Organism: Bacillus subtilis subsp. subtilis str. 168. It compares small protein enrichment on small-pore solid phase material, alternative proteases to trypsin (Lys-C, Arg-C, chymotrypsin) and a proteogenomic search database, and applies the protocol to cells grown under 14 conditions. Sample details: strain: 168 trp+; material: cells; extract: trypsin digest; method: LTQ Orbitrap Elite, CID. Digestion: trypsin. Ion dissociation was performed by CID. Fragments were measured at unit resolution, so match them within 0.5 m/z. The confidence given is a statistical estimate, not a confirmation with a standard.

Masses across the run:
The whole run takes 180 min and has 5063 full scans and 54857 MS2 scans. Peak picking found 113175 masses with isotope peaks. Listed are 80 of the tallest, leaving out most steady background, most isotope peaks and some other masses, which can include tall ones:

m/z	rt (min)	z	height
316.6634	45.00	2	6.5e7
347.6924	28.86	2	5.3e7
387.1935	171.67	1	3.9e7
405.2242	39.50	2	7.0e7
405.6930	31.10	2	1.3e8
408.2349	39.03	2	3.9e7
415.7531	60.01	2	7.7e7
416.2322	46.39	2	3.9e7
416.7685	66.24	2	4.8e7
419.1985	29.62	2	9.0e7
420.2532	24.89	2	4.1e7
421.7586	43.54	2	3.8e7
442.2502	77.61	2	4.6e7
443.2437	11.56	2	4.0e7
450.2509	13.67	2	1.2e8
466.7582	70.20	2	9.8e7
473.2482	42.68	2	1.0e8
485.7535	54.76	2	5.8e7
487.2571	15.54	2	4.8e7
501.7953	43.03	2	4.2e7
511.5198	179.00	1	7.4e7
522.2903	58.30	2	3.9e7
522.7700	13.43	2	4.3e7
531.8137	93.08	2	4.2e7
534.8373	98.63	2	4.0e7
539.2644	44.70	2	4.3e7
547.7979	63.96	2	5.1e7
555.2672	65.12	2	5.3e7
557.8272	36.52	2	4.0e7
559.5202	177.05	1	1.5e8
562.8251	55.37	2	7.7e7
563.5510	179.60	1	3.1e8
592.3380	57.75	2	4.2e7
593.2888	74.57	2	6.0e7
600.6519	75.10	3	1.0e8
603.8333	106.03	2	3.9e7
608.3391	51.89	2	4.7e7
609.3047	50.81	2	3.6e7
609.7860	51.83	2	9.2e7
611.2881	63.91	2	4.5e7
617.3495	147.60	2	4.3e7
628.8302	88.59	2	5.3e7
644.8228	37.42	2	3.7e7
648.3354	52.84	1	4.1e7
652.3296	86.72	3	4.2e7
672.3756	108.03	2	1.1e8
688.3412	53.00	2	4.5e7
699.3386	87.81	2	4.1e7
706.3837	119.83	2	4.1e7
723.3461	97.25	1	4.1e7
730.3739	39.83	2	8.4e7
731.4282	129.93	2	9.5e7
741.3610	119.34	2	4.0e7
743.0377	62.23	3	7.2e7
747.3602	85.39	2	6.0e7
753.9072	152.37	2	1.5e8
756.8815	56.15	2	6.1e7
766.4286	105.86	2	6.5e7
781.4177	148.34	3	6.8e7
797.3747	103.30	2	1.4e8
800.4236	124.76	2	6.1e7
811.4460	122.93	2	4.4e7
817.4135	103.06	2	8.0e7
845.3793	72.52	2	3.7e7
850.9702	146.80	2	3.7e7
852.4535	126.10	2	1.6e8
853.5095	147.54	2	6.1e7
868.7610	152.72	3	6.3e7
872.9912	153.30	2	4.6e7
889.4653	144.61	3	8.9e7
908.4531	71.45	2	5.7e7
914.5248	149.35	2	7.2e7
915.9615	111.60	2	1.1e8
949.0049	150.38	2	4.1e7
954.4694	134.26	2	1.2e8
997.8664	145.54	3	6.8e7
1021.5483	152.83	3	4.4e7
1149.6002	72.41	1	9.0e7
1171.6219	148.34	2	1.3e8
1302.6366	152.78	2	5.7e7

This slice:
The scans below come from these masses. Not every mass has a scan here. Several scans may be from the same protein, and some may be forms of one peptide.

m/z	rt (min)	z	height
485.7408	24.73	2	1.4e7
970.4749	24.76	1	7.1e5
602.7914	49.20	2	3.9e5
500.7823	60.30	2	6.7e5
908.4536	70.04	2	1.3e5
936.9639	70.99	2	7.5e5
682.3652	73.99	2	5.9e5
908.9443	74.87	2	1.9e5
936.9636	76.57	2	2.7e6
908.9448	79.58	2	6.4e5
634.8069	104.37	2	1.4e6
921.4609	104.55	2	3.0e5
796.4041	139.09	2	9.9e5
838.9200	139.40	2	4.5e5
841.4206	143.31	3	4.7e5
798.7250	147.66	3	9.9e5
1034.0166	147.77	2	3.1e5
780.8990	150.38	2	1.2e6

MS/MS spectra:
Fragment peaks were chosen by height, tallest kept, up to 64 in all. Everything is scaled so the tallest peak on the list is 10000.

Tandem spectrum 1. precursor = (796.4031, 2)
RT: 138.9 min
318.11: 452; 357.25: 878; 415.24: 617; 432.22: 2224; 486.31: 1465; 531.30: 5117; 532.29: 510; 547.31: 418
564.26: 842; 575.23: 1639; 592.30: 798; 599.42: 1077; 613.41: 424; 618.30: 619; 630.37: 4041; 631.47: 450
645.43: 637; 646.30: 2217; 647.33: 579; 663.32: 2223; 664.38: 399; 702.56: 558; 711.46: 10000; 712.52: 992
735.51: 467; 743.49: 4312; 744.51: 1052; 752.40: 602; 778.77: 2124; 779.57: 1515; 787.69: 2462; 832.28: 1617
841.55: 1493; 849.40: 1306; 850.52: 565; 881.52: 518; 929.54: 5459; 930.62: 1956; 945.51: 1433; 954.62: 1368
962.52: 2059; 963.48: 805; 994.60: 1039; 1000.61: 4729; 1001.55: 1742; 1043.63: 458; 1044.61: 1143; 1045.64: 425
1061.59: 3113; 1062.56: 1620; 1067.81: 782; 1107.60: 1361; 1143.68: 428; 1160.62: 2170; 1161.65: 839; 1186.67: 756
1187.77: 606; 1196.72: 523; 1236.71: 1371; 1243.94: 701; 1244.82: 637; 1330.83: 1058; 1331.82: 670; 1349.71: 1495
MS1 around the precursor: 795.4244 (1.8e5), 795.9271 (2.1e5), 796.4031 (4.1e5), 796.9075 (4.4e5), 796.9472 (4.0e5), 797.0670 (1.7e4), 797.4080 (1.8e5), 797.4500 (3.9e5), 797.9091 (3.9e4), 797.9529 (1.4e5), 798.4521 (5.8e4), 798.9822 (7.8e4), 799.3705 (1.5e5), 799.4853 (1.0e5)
Peak identities: {"y3": 318.11, "y4": 432.22, "y5": 531.30, "y6": 630.37, "y7": 743.49, "y8": 929.54, "y9": 1000.61, "y10": 1186.67, "y12": 1330.83, "b5": 592.30, "b6": 663.32, "b7": 849.40, "b8": 962.52, "b9": 1061.59, "b10": 1160.62, "y4-NH3": 415.24, "y6-NH3": 613.41, "b5-NH3": 575.23, "b6-H2O": 645.43, "b6-NH3": 646.30, "b9-H2O": 1043.63, "a5": 564.26, "p-H2O²⁺": 787.69, "y5 M+1": 532.29, "y6 M+1": 631.47, "b6-NH3 M+1": 647.33, "b6 M+1": 664.38, "y7 M+1": 744.51, "b7 M+1": 850.52, "y8 M+1": 930.62, "b8 M+1": 963.48, "y9 M+1": 1001.55, "b9 M+1": 1062.56, "b10 M+1": 1161.65, "y10 M+1": 1187.77, "y12 M+1": 1331.82}
Assignment: [Carbamidomethyl]-FGSGWAWLVVNNGK
Conf.: low, 50%
Alternative assignments: anything else (low, 50%)
Protein: Superoxide dismutase [Mn] (sodA, P54375), if the peptide is right

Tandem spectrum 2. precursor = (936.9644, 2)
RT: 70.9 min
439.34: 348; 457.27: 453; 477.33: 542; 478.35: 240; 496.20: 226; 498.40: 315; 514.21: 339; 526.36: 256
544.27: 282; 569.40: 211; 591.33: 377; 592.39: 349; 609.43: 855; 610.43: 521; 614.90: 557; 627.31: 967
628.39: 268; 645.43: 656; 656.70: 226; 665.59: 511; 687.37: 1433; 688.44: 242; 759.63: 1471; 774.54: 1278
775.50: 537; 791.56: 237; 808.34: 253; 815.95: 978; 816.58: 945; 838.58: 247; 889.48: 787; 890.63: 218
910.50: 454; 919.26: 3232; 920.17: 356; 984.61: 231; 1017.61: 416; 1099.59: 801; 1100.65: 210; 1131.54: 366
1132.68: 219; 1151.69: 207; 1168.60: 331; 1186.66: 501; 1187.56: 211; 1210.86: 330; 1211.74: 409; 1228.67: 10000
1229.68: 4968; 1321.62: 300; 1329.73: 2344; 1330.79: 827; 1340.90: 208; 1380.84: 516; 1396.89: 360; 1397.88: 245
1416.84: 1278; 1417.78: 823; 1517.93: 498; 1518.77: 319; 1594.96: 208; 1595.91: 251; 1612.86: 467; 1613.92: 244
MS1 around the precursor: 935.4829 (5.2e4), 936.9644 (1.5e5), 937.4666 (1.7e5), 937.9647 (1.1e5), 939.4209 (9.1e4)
Peak identities: {"y4": 477.33, "y6": 687.37, "y7": 774.54, "y8": 889.48, "y9": 1017.61, "y10": 1131.54, "y11": 1228.67, "y11²⁺": 614.90, "y12": 1329.73, "y12²⁺": 665.59, "y13": 1416.84, "y14": 1517.93, "y14²⁺": 759.63, "y15²⁺": 815.95, "b4": 457.27, "b5": 544.27, "b6": 645.43, "b9": 984.61, "b10": 1099.59, "b11": 1186.66, "b13": 1396.89, "y11-NH3": 1211.74, "y15-H2O": 1612.86, "b4-H2O": 439.34, "b5-H2O": 526.36, "b6-H2O": 627.31, "b8-H2O": 838.58, "b11-H2O": 1168.60, "y6 M+1": 688.44, "y7 M+1": 775.50, "y8 M+1": 890.63, "b10 M+1": 1100.65, "y10 M+1": 1132.68, "b11 M+1": 1187.56, "y11 M+1": 1229.68, "y12 M+1": 1330.79, "b13 M+1": 1397.88, "y13 M+1": 1417.78, "y14 M+1": 1518.77}
Assignment: LEITSTPNQDSPLSE[Carbamidomethyl]GK
Conf.: low, 40%
Alternative assignments: LEITSTPNQDSPLSEGK[Carbamidomethyl] (very low, 25%); anything else (very low, 35%)
Positional isomers that this scan does not fully resolve.
Protein: Superoxide dismutase [Mn] (sodA, P54375), if the peptide is right

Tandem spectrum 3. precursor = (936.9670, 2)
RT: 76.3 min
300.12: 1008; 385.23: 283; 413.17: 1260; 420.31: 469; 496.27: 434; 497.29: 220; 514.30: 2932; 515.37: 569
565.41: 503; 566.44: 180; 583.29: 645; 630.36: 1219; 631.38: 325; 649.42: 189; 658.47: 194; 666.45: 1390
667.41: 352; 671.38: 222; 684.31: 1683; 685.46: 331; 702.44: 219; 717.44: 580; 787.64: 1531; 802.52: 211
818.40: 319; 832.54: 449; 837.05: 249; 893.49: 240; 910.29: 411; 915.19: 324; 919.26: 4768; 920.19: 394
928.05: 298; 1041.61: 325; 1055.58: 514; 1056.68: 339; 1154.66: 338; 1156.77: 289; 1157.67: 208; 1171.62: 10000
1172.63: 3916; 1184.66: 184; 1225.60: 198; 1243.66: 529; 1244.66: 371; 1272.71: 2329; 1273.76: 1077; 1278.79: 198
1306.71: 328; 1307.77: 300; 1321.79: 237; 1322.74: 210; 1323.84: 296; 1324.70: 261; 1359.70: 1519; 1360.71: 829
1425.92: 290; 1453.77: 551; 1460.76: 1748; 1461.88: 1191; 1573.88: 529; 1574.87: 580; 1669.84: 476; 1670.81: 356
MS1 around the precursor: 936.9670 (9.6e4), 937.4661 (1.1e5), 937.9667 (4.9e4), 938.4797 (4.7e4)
Peak identities: {"y4": 420.31, "y6": 630.36, "y7": 717.44, "y8": 832.54, "y11": 1171.62, "y12": 1272.71, "y13": 1359.70, "y14": 1460.76, "y15": 1573.88, "y15²⁺": 787.64, "b2": 300.12, "b3": 413.17, "b4": 514.30, "b6": 702.44, "b9": 1041.61, "b11": 1243.66, "b13": 1453.77, "b15": 1669.84, "y11-NH3": 1154.66, "b4-H2O": 496.27, "b5-H2O": 583.29, "b6-H2O": 684.31, "b11-H2O": 1225.60, "a3": 385.23, "p-H2O²⁺": 928.05, "y6 M+1": 631.38, "b6-H2O M+1": 685.46, "y11 M+1": 1172.63, "b11 M+1": 1244.66, "y12 M+1": 1273.76, "y13 M+1": 1360.71, "y14 M+1": 1461.88, "y15 M+1": 1574.87, "b15 M+1": 1670.81}
Assignment: [Carbamidomethyl]-LEITSTPNQDSPLSEGK
Conf.: low, 60%
Alternative assignments: LE[Carbamidomethyl]ITSTPNQDSPLSEGK (very low, 10%); anything else (very low, 30%)
Positional isomers that this scan does not fully resolve.
Protein: Superoxide dismutase [Mn] (sodA, P54375), if the peptide is right

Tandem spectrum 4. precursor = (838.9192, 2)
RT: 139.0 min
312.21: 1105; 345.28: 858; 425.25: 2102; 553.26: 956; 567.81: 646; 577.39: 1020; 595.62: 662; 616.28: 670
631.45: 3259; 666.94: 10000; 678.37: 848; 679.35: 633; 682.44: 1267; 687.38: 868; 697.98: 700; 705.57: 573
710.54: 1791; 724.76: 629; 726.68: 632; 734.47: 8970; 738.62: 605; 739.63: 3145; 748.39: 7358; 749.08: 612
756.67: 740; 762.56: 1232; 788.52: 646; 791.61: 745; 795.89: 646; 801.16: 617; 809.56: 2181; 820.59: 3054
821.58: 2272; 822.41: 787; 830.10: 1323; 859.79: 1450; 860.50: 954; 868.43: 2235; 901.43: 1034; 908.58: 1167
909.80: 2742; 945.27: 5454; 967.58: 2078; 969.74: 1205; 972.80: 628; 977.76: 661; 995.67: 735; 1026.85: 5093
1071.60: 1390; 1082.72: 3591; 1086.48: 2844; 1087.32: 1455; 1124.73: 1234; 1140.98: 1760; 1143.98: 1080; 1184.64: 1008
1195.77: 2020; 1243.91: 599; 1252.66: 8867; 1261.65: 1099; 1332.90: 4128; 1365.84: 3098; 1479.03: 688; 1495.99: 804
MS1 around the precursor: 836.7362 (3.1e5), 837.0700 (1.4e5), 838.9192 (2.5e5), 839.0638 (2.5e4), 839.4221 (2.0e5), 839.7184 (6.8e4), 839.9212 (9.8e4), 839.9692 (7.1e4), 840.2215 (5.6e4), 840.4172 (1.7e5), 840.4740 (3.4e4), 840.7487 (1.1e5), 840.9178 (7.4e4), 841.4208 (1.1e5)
Peak identities: {"y2": 345.28, "y4": 553.26, "y5": 682.44, "y6": 868.43, "y7": 967.58, "y8": 1082.72, "y9": 1195.77, "y10": 1252.66, "y11": 1365.84, "y12": 1479.03, "y13²⁺": 788.52, "b3": 312.21, "b4": 425.25, "b6": 595.62, "b7": 710.54, "b8": 809.56, "b9": 995.67, "b10": 1124.73, "b11": 1261.65, "b11²⁺": 631.45, "b12": 1332.90, "b12²⁺": 666.94, "b13": 1495.99, "b13²⁺": 748.39, "b6-H2O": 577.39, "b8-H2O": 791.61, "b9-H2O": 977.76, "b11-H2O": 1243.91, "p-H2O²⁺": 830.10}
Assignment: TPILGLDVWEHAYY
Conf.: very high, 99%
Alternative assignments: none
Protein: Superoxide dismutase [Mn] (sodA, P54375)

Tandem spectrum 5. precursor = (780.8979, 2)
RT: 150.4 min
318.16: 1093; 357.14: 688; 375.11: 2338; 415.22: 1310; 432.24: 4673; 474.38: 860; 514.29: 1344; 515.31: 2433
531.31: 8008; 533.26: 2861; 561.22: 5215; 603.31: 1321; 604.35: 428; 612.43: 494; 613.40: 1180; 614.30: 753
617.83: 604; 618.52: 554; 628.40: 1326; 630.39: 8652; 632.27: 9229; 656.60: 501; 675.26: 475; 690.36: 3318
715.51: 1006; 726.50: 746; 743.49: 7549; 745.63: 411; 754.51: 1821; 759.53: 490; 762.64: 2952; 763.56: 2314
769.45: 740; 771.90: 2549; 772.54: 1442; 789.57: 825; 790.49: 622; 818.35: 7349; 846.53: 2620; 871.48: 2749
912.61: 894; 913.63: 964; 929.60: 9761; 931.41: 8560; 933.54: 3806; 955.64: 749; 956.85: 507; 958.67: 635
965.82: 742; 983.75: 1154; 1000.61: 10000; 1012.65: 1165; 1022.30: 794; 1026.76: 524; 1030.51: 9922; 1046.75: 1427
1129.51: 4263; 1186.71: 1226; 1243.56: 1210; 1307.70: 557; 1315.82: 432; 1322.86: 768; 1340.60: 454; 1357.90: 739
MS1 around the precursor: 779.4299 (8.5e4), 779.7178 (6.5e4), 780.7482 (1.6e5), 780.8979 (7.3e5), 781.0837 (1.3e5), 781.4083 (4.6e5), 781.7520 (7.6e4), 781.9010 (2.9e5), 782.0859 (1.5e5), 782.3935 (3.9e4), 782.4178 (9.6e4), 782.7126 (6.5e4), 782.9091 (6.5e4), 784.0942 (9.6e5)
Peak identities: {"y4": 432.24, "y5": 531.31, "y6": 630.39, "y7": 743.49, "y8": 929.60, "y9": 1000.61, "y10": 1186.71, "b4": 375.11, "b5": 561.22, "b6": 632.27, "b7": 818.35, "b8": 931.41, "b9": 1030.51, "b10": 1129.51, "y4-NH3": 415.22, "y5-NH3": 514.29, "y6-H2O": 612.43, "y7-NH3": 726.50, "b4-H2O": 357.14, "b12-NH3": 1340.60, "a5": 533.26, "b3 or y3": 318.16, "y11 or b11": 1243.56, "p-H2O²⁺": 771.90}
Assignment: [Delta:H(2)C(2)]-FGSGWAWLVVNNGK
Conf.: high, 90%
Alternative assignments: none
Protein: Superoxide dismutase [Mn] (sodA, P54375)

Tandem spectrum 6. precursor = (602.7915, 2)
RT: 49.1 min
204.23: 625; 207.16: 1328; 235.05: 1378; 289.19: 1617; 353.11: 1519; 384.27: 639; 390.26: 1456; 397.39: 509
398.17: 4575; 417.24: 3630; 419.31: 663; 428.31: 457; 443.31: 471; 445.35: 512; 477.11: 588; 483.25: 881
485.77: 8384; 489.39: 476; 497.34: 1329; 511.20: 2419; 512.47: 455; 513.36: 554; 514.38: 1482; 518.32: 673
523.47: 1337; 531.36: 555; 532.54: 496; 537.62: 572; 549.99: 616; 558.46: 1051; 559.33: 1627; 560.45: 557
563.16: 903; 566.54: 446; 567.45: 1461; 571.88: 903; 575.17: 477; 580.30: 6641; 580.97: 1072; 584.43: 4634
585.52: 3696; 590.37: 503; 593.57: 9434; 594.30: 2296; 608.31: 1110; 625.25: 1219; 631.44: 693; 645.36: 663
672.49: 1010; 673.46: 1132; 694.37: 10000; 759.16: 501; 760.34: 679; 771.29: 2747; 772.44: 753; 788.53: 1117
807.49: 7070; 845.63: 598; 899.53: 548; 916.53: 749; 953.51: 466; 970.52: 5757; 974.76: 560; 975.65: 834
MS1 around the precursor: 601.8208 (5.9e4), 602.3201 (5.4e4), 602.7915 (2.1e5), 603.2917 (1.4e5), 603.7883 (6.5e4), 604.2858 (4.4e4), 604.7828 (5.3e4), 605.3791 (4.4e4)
Peak identities: {"y2": 289.19, "y3": 417.24, "y4": 580.30, "y5": 694.37, "y6": 807.49, "y7": 970.52, "y7²⁺": 485.77, "y8²⁺": 567.45, "b2": 235.05, "b3": 398.17, "b4": 511.20, "b5": 625.25, "b7": 916.53, "y7-NH3": 953.51, "b5-NH3": 608.31, "b6-NH3": 771.29, "b7-NH3": 899.53, "a2": 207.16, "a4": 483.25, "a6": 760.34, "p-H2O²⁺": 593.57, "b6-NH3 M+1": 772.44}
Assignment: AYYLNYQNR
Conf.: very high, 99%
Alternative assignments: none
Protein: Superoxide dismutase [Mn] (sodA, P54375)

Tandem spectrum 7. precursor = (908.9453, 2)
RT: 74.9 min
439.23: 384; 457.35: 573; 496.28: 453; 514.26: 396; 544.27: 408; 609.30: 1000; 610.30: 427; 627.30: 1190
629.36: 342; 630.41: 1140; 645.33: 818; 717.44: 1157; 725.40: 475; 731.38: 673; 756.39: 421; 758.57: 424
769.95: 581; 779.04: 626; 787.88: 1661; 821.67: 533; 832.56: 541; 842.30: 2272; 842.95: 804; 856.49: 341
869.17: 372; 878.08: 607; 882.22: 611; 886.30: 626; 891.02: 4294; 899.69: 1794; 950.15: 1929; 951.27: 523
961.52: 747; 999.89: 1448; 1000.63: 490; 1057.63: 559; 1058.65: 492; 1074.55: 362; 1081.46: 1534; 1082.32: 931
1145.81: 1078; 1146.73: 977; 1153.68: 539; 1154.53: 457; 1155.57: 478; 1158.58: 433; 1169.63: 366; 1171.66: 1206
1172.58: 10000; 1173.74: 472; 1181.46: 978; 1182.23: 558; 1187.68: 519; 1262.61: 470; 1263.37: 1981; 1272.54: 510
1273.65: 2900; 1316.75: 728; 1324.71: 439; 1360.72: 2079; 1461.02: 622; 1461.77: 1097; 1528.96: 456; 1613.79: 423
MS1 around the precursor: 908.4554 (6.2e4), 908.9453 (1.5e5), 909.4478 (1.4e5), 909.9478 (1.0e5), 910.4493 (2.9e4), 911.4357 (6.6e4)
Peak identities: {"y6": 630.41, "y7": 717.44, "y8": 832.56, "y9": 961.52, "y11": 1172.58, "y12": 1273.65, "y13": 1360.72, "y14": 1461.77, "y14²⁺": 731.38, "y15²⁺": 787.88, "b4": 457.35, "b5": 544.27, "b6": 645.33, "b8": 856.49, "b11": 1187.68, "b15": 1613.79, "y10-H2O": 1057.63, "y11-NH3": 1155.57, "b4-H2O": 439.23, "b6-H2O": 627.30, "b7-NH3": 725.40, "b11-H2O": 1169.63, "y11 M+1": 1173.74}
Assignment: LEITSTPNQ[Deamidated]DSPLSEGK
Conf.: high, 90%
Alternative assignments: LEITSTPN[Deamidated]QDSPLSEGK (very low, 5%)
Positional isomers that this scan does not fully resolve.
Protein: Superoxide dismutase [Mn] (sodA, P54375)

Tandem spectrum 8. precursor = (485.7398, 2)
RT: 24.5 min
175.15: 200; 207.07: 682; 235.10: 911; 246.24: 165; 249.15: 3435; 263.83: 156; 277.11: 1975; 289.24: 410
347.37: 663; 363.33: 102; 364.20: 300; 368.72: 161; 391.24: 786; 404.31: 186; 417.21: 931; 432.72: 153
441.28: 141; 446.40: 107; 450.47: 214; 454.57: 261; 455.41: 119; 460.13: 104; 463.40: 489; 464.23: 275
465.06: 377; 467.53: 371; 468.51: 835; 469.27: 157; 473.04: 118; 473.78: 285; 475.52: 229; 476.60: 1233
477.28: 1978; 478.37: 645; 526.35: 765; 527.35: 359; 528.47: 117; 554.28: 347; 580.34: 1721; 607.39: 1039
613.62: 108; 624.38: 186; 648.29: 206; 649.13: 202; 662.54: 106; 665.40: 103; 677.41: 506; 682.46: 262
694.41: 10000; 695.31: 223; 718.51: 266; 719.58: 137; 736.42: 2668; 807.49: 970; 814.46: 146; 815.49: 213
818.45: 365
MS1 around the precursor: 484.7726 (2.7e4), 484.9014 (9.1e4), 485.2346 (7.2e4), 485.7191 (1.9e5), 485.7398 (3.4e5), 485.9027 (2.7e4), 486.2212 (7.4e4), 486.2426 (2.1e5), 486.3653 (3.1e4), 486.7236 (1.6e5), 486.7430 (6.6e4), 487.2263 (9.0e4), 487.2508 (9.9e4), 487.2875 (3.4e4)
Compared with scan 6, this peptide measures about 234.10 Da lighter. Shared peaks include that scan's y2, y3, y4, y5 and y6. Shifted by that mass: that scan's b4 to 277.11 (b2 here), b5 to 391.24 (b3 here), b7 to 682.46 (b5 here).
Peak identities: {"y1": 175.15, "y2": 289.24, "y3": 417.21, "y4": 580.34, "y5": 694.41, "y6": 807.49, "b2": 277.11, "b3": 391.24, "b4": 554.28, "b5": 682.46, "y5-NH3": 677.41, "a2": 249.15, "a4": 526.35, "p-H2O²⁺": 476.60, "y5 M+1": 695.31}
Assignment: YLNYQNR
Conf.: very high, 99%
Alternative assignments: none
Protein: Superoxide dismutase [Mn] (sodA, P54375)

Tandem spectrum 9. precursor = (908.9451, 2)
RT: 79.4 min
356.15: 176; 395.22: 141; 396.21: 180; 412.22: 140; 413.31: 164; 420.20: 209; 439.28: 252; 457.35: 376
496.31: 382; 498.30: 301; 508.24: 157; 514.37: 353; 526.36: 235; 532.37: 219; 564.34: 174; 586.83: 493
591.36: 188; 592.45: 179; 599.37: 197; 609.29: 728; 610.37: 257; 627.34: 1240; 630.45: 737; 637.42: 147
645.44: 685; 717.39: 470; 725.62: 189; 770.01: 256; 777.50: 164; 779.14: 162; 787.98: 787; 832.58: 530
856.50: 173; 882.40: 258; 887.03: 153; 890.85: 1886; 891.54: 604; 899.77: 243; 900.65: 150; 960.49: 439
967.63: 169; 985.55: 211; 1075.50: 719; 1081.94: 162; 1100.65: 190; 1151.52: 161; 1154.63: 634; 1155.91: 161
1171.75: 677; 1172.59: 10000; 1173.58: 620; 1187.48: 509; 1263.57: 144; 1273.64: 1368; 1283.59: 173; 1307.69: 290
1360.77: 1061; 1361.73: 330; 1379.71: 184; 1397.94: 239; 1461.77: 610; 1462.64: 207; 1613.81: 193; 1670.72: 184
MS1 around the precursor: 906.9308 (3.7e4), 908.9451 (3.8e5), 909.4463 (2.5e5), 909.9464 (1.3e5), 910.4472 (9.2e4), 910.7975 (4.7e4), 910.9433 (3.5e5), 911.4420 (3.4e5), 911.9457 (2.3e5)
Same precursor as scan 7, but 5 min later. A modification may sit on another residue here, which would move the fragments between the two sites. The peaks in common include that scan's y6, y7, y8, y11, y12, y13, y14 and y15²⁺.
Peak identities: {"y4": 420.20, "y6": 630.45, "y7": 717.39, "y8": 832.58, "y9": 960.49, "y10": 1075.50, "y11": 1172.59, "y11²⁺": 586.83, "y12": 1273.64, "y13": 1360.77, "y14": 1461.77, "y15²⁺": 787.98, "b4": 457.35, "b6": 645.44, "b9": 985.55, "b11": 1187.48, "b15": 1613.81, "y11-H2O": 1154.63, "b4-H2O": 439.28, "b5-H2O": 526.36, "b6-H2O": 627.34, "b13-H2O": 1379.71, "y11 M+1": 1173.58, "y13 M+1": 1361.73, "y14 M+1": 1462.64}
Assignment: LEITSTPN[Deamidated]QDSPLSEGK
Conf.: moderate, 80%
Alternative assignments: LEITSTPNQ[Deamidated]DSPLSEGK (very low, 15%)
Positional isomers that this scan does not fully resolve.
Protein: Superoxide dismutase [Mn] (sodA, P54375)

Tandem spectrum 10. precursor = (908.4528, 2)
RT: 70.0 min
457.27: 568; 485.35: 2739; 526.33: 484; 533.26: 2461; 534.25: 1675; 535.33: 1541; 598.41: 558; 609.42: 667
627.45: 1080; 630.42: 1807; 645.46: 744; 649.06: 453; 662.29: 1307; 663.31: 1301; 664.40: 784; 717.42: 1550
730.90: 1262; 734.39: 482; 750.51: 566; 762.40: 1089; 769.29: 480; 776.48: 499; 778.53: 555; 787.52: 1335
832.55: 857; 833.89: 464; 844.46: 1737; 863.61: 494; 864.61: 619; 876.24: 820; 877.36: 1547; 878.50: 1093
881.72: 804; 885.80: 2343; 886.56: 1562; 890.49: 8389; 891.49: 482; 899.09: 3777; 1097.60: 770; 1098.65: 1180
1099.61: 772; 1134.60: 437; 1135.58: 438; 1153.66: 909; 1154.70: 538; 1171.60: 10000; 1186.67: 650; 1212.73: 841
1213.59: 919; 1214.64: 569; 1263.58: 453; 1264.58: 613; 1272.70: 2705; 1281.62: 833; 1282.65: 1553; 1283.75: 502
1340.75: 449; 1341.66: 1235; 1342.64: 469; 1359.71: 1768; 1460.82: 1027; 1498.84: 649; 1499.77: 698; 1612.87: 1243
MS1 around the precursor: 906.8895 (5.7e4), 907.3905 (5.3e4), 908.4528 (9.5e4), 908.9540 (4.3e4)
Against scan 7, the neutral mass is about 0.98 Da lighter. The peaks in common include scan 7's b4, b6, y6, y7, y8, y14²⁺ and y15²⁺.
Peak identities: {"y5": 533.26, "y6": 630.42, "y7": 717.42, "y8": 832.55, "y11": 1171.60, "y12": 1272.70, "y13": 1359.71, "y14": 1460.82, "y14²⁺": 730.90, "y15²⁺": 787.52, "b4": 457.27, "b6": 645.46, "b10": 1099.61, "b11": 1186.67, "b15": 1612.87, "y11-H2O": 1153.66, "y13-H2O": 1341.66, "y15-H2O²⁺": 778.53, "b5-H2O": 526.33, "b6-H2O": 627.45, "p-H2O²⁺": 899.09, "y11-H2O M+1": 1154.70}
Assignment: LEITSTPNQDSPLSEGK
Conf.: very high, 99%
Alternative assignments: none
Protein: Superoxide dismutase [Mn] (sodA, P54375)

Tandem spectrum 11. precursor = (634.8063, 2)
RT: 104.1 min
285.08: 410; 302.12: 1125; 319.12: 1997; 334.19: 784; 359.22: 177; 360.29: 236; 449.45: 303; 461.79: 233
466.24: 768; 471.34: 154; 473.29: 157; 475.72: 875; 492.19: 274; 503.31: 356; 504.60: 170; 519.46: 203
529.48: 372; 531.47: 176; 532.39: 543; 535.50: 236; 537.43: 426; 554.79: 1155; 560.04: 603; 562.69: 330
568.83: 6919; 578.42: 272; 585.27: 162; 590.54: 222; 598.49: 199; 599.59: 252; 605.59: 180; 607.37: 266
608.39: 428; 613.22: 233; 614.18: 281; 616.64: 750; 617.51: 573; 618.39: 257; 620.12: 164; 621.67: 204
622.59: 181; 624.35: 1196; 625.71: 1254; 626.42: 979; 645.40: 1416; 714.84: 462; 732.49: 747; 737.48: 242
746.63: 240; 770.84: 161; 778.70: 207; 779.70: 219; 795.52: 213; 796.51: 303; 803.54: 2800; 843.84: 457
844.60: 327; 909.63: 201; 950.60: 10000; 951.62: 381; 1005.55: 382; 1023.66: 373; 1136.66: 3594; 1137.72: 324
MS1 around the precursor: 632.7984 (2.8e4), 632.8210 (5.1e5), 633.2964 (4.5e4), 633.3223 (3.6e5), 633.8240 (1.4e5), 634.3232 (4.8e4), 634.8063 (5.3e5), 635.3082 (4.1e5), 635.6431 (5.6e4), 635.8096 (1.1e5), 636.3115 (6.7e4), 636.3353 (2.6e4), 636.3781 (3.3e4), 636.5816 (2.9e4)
Peak identities: {"y2": 319.12, "y3": 466.24, "y4": 537.43, "y5": 624.35, "y6": 737.48, "b4": 532.39, "b5": 645.40, "b6": 732.49, "b7": 803.54, "b8": 950.60, "b8²⁺": 475.72, "b9": 1136.66, "b9²⁺": 568.83, "y2-NH3": 302.12, "y5-NH3": 607.37, "p-H2O²⁺": 625.71, "b8 M+1": 951.62, "b9 M+1": 1137.72}
Assignment: RPDYISAFWN
Conf.: very high, 99%
Alternative assignments: none
Protein: Superoxide dismutase [Mn] (sodA, P54375)

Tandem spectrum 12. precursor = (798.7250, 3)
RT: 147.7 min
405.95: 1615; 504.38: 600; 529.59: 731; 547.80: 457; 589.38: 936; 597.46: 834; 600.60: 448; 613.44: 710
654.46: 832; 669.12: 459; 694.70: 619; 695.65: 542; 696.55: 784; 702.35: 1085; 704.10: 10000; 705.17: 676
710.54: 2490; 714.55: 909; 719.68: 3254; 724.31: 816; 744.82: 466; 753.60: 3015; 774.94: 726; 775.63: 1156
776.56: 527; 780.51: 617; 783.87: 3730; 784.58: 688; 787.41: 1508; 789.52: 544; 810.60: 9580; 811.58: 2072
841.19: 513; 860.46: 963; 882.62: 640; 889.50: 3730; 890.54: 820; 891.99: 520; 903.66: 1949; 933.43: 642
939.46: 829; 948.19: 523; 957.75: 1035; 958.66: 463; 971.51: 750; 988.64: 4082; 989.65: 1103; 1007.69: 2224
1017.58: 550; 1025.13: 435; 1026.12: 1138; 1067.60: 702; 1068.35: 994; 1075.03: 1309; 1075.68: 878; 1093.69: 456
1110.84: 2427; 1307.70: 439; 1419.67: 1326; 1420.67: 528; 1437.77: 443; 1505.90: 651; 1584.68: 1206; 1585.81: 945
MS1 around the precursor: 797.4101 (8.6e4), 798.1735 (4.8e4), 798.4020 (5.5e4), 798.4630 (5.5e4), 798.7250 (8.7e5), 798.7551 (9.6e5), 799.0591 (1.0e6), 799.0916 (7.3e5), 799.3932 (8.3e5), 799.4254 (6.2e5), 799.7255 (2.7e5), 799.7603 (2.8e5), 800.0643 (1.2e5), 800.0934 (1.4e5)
Peak identities: {"y6": 775.63, "y7": 889.50, "y8": 988.64, "y11²⁺": 694.70, "b5": 702.35, "b6": 789.52, "b7": 860.46, "b8": 1007.69, "b8²⁺": 504.38, "b9²⁺": 597.46, "b10": 1307.70, "b10²⁺": 654.46, "b11²⁺": 704.10, "b12": 1505.90, "b12²⁺": 753.60, "b13²⁺": 810.60, "b17²⁺": 1075.03, "b18²⁺": 1110.84, "y8-NH3": 971.51, "y5 or b4": 589.38, "y15²⁺ or b14²⁺": 903.66, "y6 M+1": 776.56, "y7 M+1": 890.54, "y8 M+1": 989.65}
Assignment: [Carbamidomethyl]-RPDYISAFWNVVNWDEVAR
Conf.: low, 50%
Alternative assignments: RPD[Carbamidomethyl]YISAFWNVVNWDEVAR (very low, 5%); anything else (low, 45%)
Positional isomers that this scan does not fully resolve.
Protein: Superoxide dismutase [Mn] (sodA, P54375), if the peptide is right

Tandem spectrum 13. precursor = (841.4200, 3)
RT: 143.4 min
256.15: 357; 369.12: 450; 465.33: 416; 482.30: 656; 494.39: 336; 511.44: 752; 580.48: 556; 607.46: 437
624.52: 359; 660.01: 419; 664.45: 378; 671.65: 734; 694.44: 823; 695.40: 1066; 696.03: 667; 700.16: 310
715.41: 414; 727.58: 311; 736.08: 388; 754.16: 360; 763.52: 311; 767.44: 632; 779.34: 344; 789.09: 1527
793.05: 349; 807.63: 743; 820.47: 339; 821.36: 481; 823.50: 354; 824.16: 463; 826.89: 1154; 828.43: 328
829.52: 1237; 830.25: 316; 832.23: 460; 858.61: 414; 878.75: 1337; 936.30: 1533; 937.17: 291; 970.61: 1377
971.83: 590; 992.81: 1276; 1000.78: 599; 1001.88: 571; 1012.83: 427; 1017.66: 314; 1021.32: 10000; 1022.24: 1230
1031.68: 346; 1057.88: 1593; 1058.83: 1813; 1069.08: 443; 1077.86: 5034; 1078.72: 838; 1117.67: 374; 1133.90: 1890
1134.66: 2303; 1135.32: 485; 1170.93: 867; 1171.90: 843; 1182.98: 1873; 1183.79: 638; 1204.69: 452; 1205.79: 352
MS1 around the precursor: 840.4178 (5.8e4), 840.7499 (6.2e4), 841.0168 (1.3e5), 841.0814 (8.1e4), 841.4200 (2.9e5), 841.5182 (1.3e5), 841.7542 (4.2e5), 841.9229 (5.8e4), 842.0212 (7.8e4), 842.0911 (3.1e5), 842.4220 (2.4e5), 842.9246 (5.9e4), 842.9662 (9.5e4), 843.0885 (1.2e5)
Relative to scan 6, this peptide measures about 1317.67 Da heavier. Shared peaks include that scan's y4, y5, y6 and y7.
Peak identities: {"y4": 580.48, "y5": 694.44, "y6": 807.63, "y7": 970.61, "y9": 1204.69, "y10²⁺": 671.65, "y11²⁺": 736.08, "y13²⁺": 878.75, "y14²⁺": 936.30, "y15²⁺": 992.81, "y16²⁺": 1021.32, "y17²⁺": 1077.86, "y19²⁺": 1182.98, "y19³⁺": 789.09, "b2": 256.15, "b4": 482.30, "b7": 767.44, "b11²⁺": 660.01, "b12²⁺": 695.40, "b14²⁺": 858.61, "b18²⁺": 1117.67, "y8 or y18²⁺": 1133.90, "y9 M+1": 1205.79}
Assignment: [Carbamidomethyl]-TPILGLDVWEHAYYLNYQNR
Conf.: moderate, 80%
Alternative assignments: anything else (very low, 20%)
Protein: Superoxide dismutase [Mn] (sodA, P54375), if the peptide is right

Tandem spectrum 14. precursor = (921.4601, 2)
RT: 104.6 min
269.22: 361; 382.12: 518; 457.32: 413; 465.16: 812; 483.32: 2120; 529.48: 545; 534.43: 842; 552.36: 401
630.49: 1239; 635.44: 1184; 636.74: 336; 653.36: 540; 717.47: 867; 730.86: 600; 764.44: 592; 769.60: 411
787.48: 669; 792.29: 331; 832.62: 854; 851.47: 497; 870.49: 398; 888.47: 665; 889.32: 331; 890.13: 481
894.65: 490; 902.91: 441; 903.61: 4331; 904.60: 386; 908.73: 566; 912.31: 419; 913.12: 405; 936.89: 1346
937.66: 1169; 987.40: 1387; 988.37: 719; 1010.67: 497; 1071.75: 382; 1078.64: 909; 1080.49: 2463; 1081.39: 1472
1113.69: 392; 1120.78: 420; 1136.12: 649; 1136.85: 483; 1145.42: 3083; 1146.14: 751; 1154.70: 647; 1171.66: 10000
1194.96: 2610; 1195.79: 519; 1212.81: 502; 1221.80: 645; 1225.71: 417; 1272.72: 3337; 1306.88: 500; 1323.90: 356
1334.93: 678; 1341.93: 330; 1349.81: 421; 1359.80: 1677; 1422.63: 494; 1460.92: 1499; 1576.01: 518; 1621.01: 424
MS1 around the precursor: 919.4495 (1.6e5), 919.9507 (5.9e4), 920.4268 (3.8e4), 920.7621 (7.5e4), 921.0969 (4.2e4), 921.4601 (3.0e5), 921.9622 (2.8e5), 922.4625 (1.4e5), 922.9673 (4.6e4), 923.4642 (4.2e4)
Relative to scan 10, the neutral mass is about 26.01 Da heavier. Shared peaks include scan 10's y6, y7, y8, y11, y12, y13, y14 and y15²⁺. Shifted by that mass: that scan's b4 to 483.32, b11 to 1212.81.
Peak identities: {"y6": 630.49, "y7": 717.47, "y8": 832.62, "y11": 1171.66, "y12": 1272.72, "y13": 1359.80, "y14": 1460.92, "y15²⁺": 787.48, "b2": 269.22, "b4": 483.32, "b9": 1010.67, "b11": 1212.81, "y11-NH3": 1154.70, "b5-H2O": 552.36, "b6-H2O": 653.36, "b15-H2O": 1621.01}
Assignment: [Delta:H(2)C(2)]-LEITSTPNQDSPLSEGK
Conf.: moderate, 80%
Alternative assignments: anything else (very low, 20%)
Protein: Superoxide dismutase [Mn] (sodA, P54375), if the peptide is right

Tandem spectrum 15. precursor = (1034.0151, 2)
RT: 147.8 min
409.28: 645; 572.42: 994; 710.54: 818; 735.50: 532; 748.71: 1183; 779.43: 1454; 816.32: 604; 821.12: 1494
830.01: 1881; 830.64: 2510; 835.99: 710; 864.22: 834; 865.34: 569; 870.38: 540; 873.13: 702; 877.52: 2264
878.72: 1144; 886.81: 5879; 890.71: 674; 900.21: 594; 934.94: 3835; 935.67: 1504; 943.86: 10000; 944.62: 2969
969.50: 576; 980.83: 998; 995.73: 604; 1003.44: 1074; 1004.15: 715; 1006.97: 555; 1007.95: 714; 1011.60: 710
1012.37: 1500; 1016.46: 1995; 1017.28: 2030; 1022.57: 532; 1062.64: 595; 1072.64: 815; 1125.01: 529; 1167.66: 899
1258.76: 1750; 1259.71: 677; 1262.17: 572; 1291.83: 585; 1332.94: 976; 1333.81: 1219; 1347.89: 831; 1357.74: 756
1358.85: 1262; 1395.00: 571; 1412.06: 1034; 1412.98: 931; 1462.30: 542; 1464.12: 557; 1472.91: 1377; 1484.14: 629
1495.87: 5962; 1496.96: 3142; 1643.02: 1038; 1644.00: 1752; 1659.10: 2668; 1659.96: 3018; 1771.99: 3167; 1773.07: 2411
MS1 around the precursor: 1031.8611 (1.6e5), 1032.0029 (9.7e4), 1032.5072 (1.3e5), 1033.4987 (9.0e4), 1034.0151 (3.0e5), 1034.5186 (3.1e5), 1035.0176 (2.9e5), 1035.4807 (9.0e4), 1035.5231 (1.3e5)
Relative to scan 4, this peptide measures about 390.19 Da heavier. The peaks in common include scan 4's b7, b9, b10, b12, b13 and b13²⁺. Moved by the same mass: that scan's y2 to 735.50 (y5 here), y5 to 1072.64 (y8 here), y6 to 1258.76 (y9 here), y7 to 1357.74 (y10 here), y8 to 1472.91 (y11 here).
Peak identities: {"y3": 409.28, "y4": 572.42, "y5": 735.50, "y8": 1072.64, "y9": 1258.76, "y10": 1357.74, "y11": 1472.91, "y13": 1643.02, "b7": 710.54, "b9": 995.73, "b10": 1125.01, "b12": 1332.94, "b13": 1495.87, "b13²⁺": 748.71, "b14": 1659.10, "b15": 1771.99, "b15²⁺": 886.81, "y15²⁺ or b16-H2O²⁺": 934.94, "y7 or b16²⁺": 943.86, "y9 M+1": 1259.71, "b13 M+1": 1496.96, "b14 M+1": 1659.96, "b15 M+1": 1773.07}
Assignment: TPILGLDVWEHAYYLNY
Conf.: very high, 99%
Alternative assignments: none
Protein: Superoxide dismutase [Mn] (sodA, P54375)

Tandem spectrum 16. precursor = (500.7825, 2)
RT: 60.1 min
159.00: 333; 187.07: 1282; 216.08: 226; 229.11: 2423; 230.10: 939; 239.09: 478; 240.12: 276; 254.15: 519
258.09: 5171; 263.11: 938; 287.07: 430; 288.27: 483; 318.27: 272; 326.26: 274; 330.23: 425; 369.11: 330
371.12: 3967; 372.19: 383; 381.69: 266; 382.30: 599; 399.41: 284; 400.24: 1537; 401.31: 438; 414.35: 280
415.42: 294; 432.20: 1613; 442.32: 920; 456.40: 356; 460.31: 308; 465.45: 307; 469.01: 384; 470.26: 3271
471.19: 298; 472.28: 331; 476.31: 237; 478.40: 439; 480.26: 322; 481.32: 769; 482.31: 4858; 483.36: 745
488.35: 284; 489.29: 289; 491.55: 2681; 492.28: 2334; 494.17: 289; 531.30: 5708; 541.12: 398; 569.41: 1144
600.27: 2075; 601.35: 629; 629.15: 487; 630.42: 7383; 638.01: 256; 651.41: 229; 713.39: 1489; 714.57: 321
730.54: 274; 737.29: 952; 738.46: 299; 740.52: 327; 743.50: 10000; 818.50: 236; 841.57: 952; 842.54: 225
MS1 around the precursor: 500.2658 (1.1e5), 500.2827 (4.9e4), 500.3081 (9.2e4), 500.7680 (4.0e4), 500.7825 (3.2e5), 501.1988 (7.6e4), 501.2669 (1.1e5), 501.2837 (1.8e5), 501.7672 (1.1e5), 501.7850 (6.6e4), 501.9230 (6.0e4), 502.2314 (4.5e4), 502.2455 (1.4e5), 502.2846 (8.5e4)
Compared with scan 5, this peptide measures about 560.23 Da lighter. The peaks in common include scan 5's y4, y5, y6 and y7. Moved by the same mass: that scan's b7 to 258.09 (b2 here), b8 to 371.12 (b3 here), b9 to 470.26 (b4 here), b10 to 569.41 (b5 here).
Peak identities: {"y3": 318.27, "y4": 432.20, "y5": 531.30, "y6": 630.42, "y7": 743.50, "b2": 258.09, "b3": 371.12, "b4": 470.26, "b5": 569.41, "y2-NH3": 187.07, "a4": 442.32, "p-H2O²⁺": 491.55, "imm W": 159.00, "b4 M+1": 471.19}
Assignment: AWLVVNNGK
Conf.: very high, 99%
Alternative assignments: none
Protein: Superoxide dismutase [Mn] (sodA, P54375)

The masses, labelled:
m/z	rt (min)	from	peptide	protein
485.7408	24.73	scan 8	YLNYQNR	sodA
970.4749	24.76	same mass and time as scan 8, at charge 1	YLNYQNR	sodA
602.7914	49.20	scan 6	AYYLNYQNR	sodA
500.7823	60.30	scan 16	AWLVVNNGK	sodA
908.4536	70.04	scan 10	LEITSTPNQDSPLSEGK	sodA
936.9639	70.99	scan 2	LEITSTPNQDSPLSE[Carbamidomethyl]GK (only a guess)	sodA, if the peptide is right
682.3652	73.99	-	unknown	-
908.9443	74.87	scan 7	LEITSTPNQ[Deamidated]DSPLSEGK (site uncertain)	sodA
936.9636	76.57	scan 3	[Carbamidomethyl]-LEITSTPNQDSPLSEGK (uncertain)	sodA, if the peptide is right
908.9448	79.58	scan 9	LEITSTPN[Deamidated]QDSPLSEGK (site uncertain)	sodA
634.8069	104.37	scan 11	RPDYISAFWN	sodA
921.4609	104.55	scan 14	[Delta:H(2)C(2)]-LEITSTPNQDSPLSEGK (uncertain)	sodA, if the peptide is right
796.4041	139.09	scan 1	[Carbamidomethyl]-FGSGWAWLVVNNGK (uncertain)	sodA, if the peptide is right
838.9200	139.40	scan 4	TPILGLDVWEHAYY	sodA
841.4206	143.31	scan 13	[Carbamidomethyl]-TPILGLDVWEHAYYLNYQNR (uncertain)	sodA, if the peptide is right
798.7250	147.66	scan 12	[Carbamidomethyl]-RPDYISAFWNVVNWDEVAR (uncertain)	sodA, if the peptide is right
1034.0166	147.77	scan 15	TPILGLDVWEHAYYLNY	sodA
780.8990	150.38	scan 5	[Delta:H(2)C(2)]-FGSGWAWLVVNNGK	sodA

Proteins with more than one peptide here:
- Scans 4, 5, 6, 7, 8, 9, 10, 11, 15 and 16: 8 peptides of Superoxide dismutase [Mn] (sodA, P54375). These scans cover residues 127-187 of its 202 residues. Scans 1, 2, 3, 12, 13 and 14 may belong here too.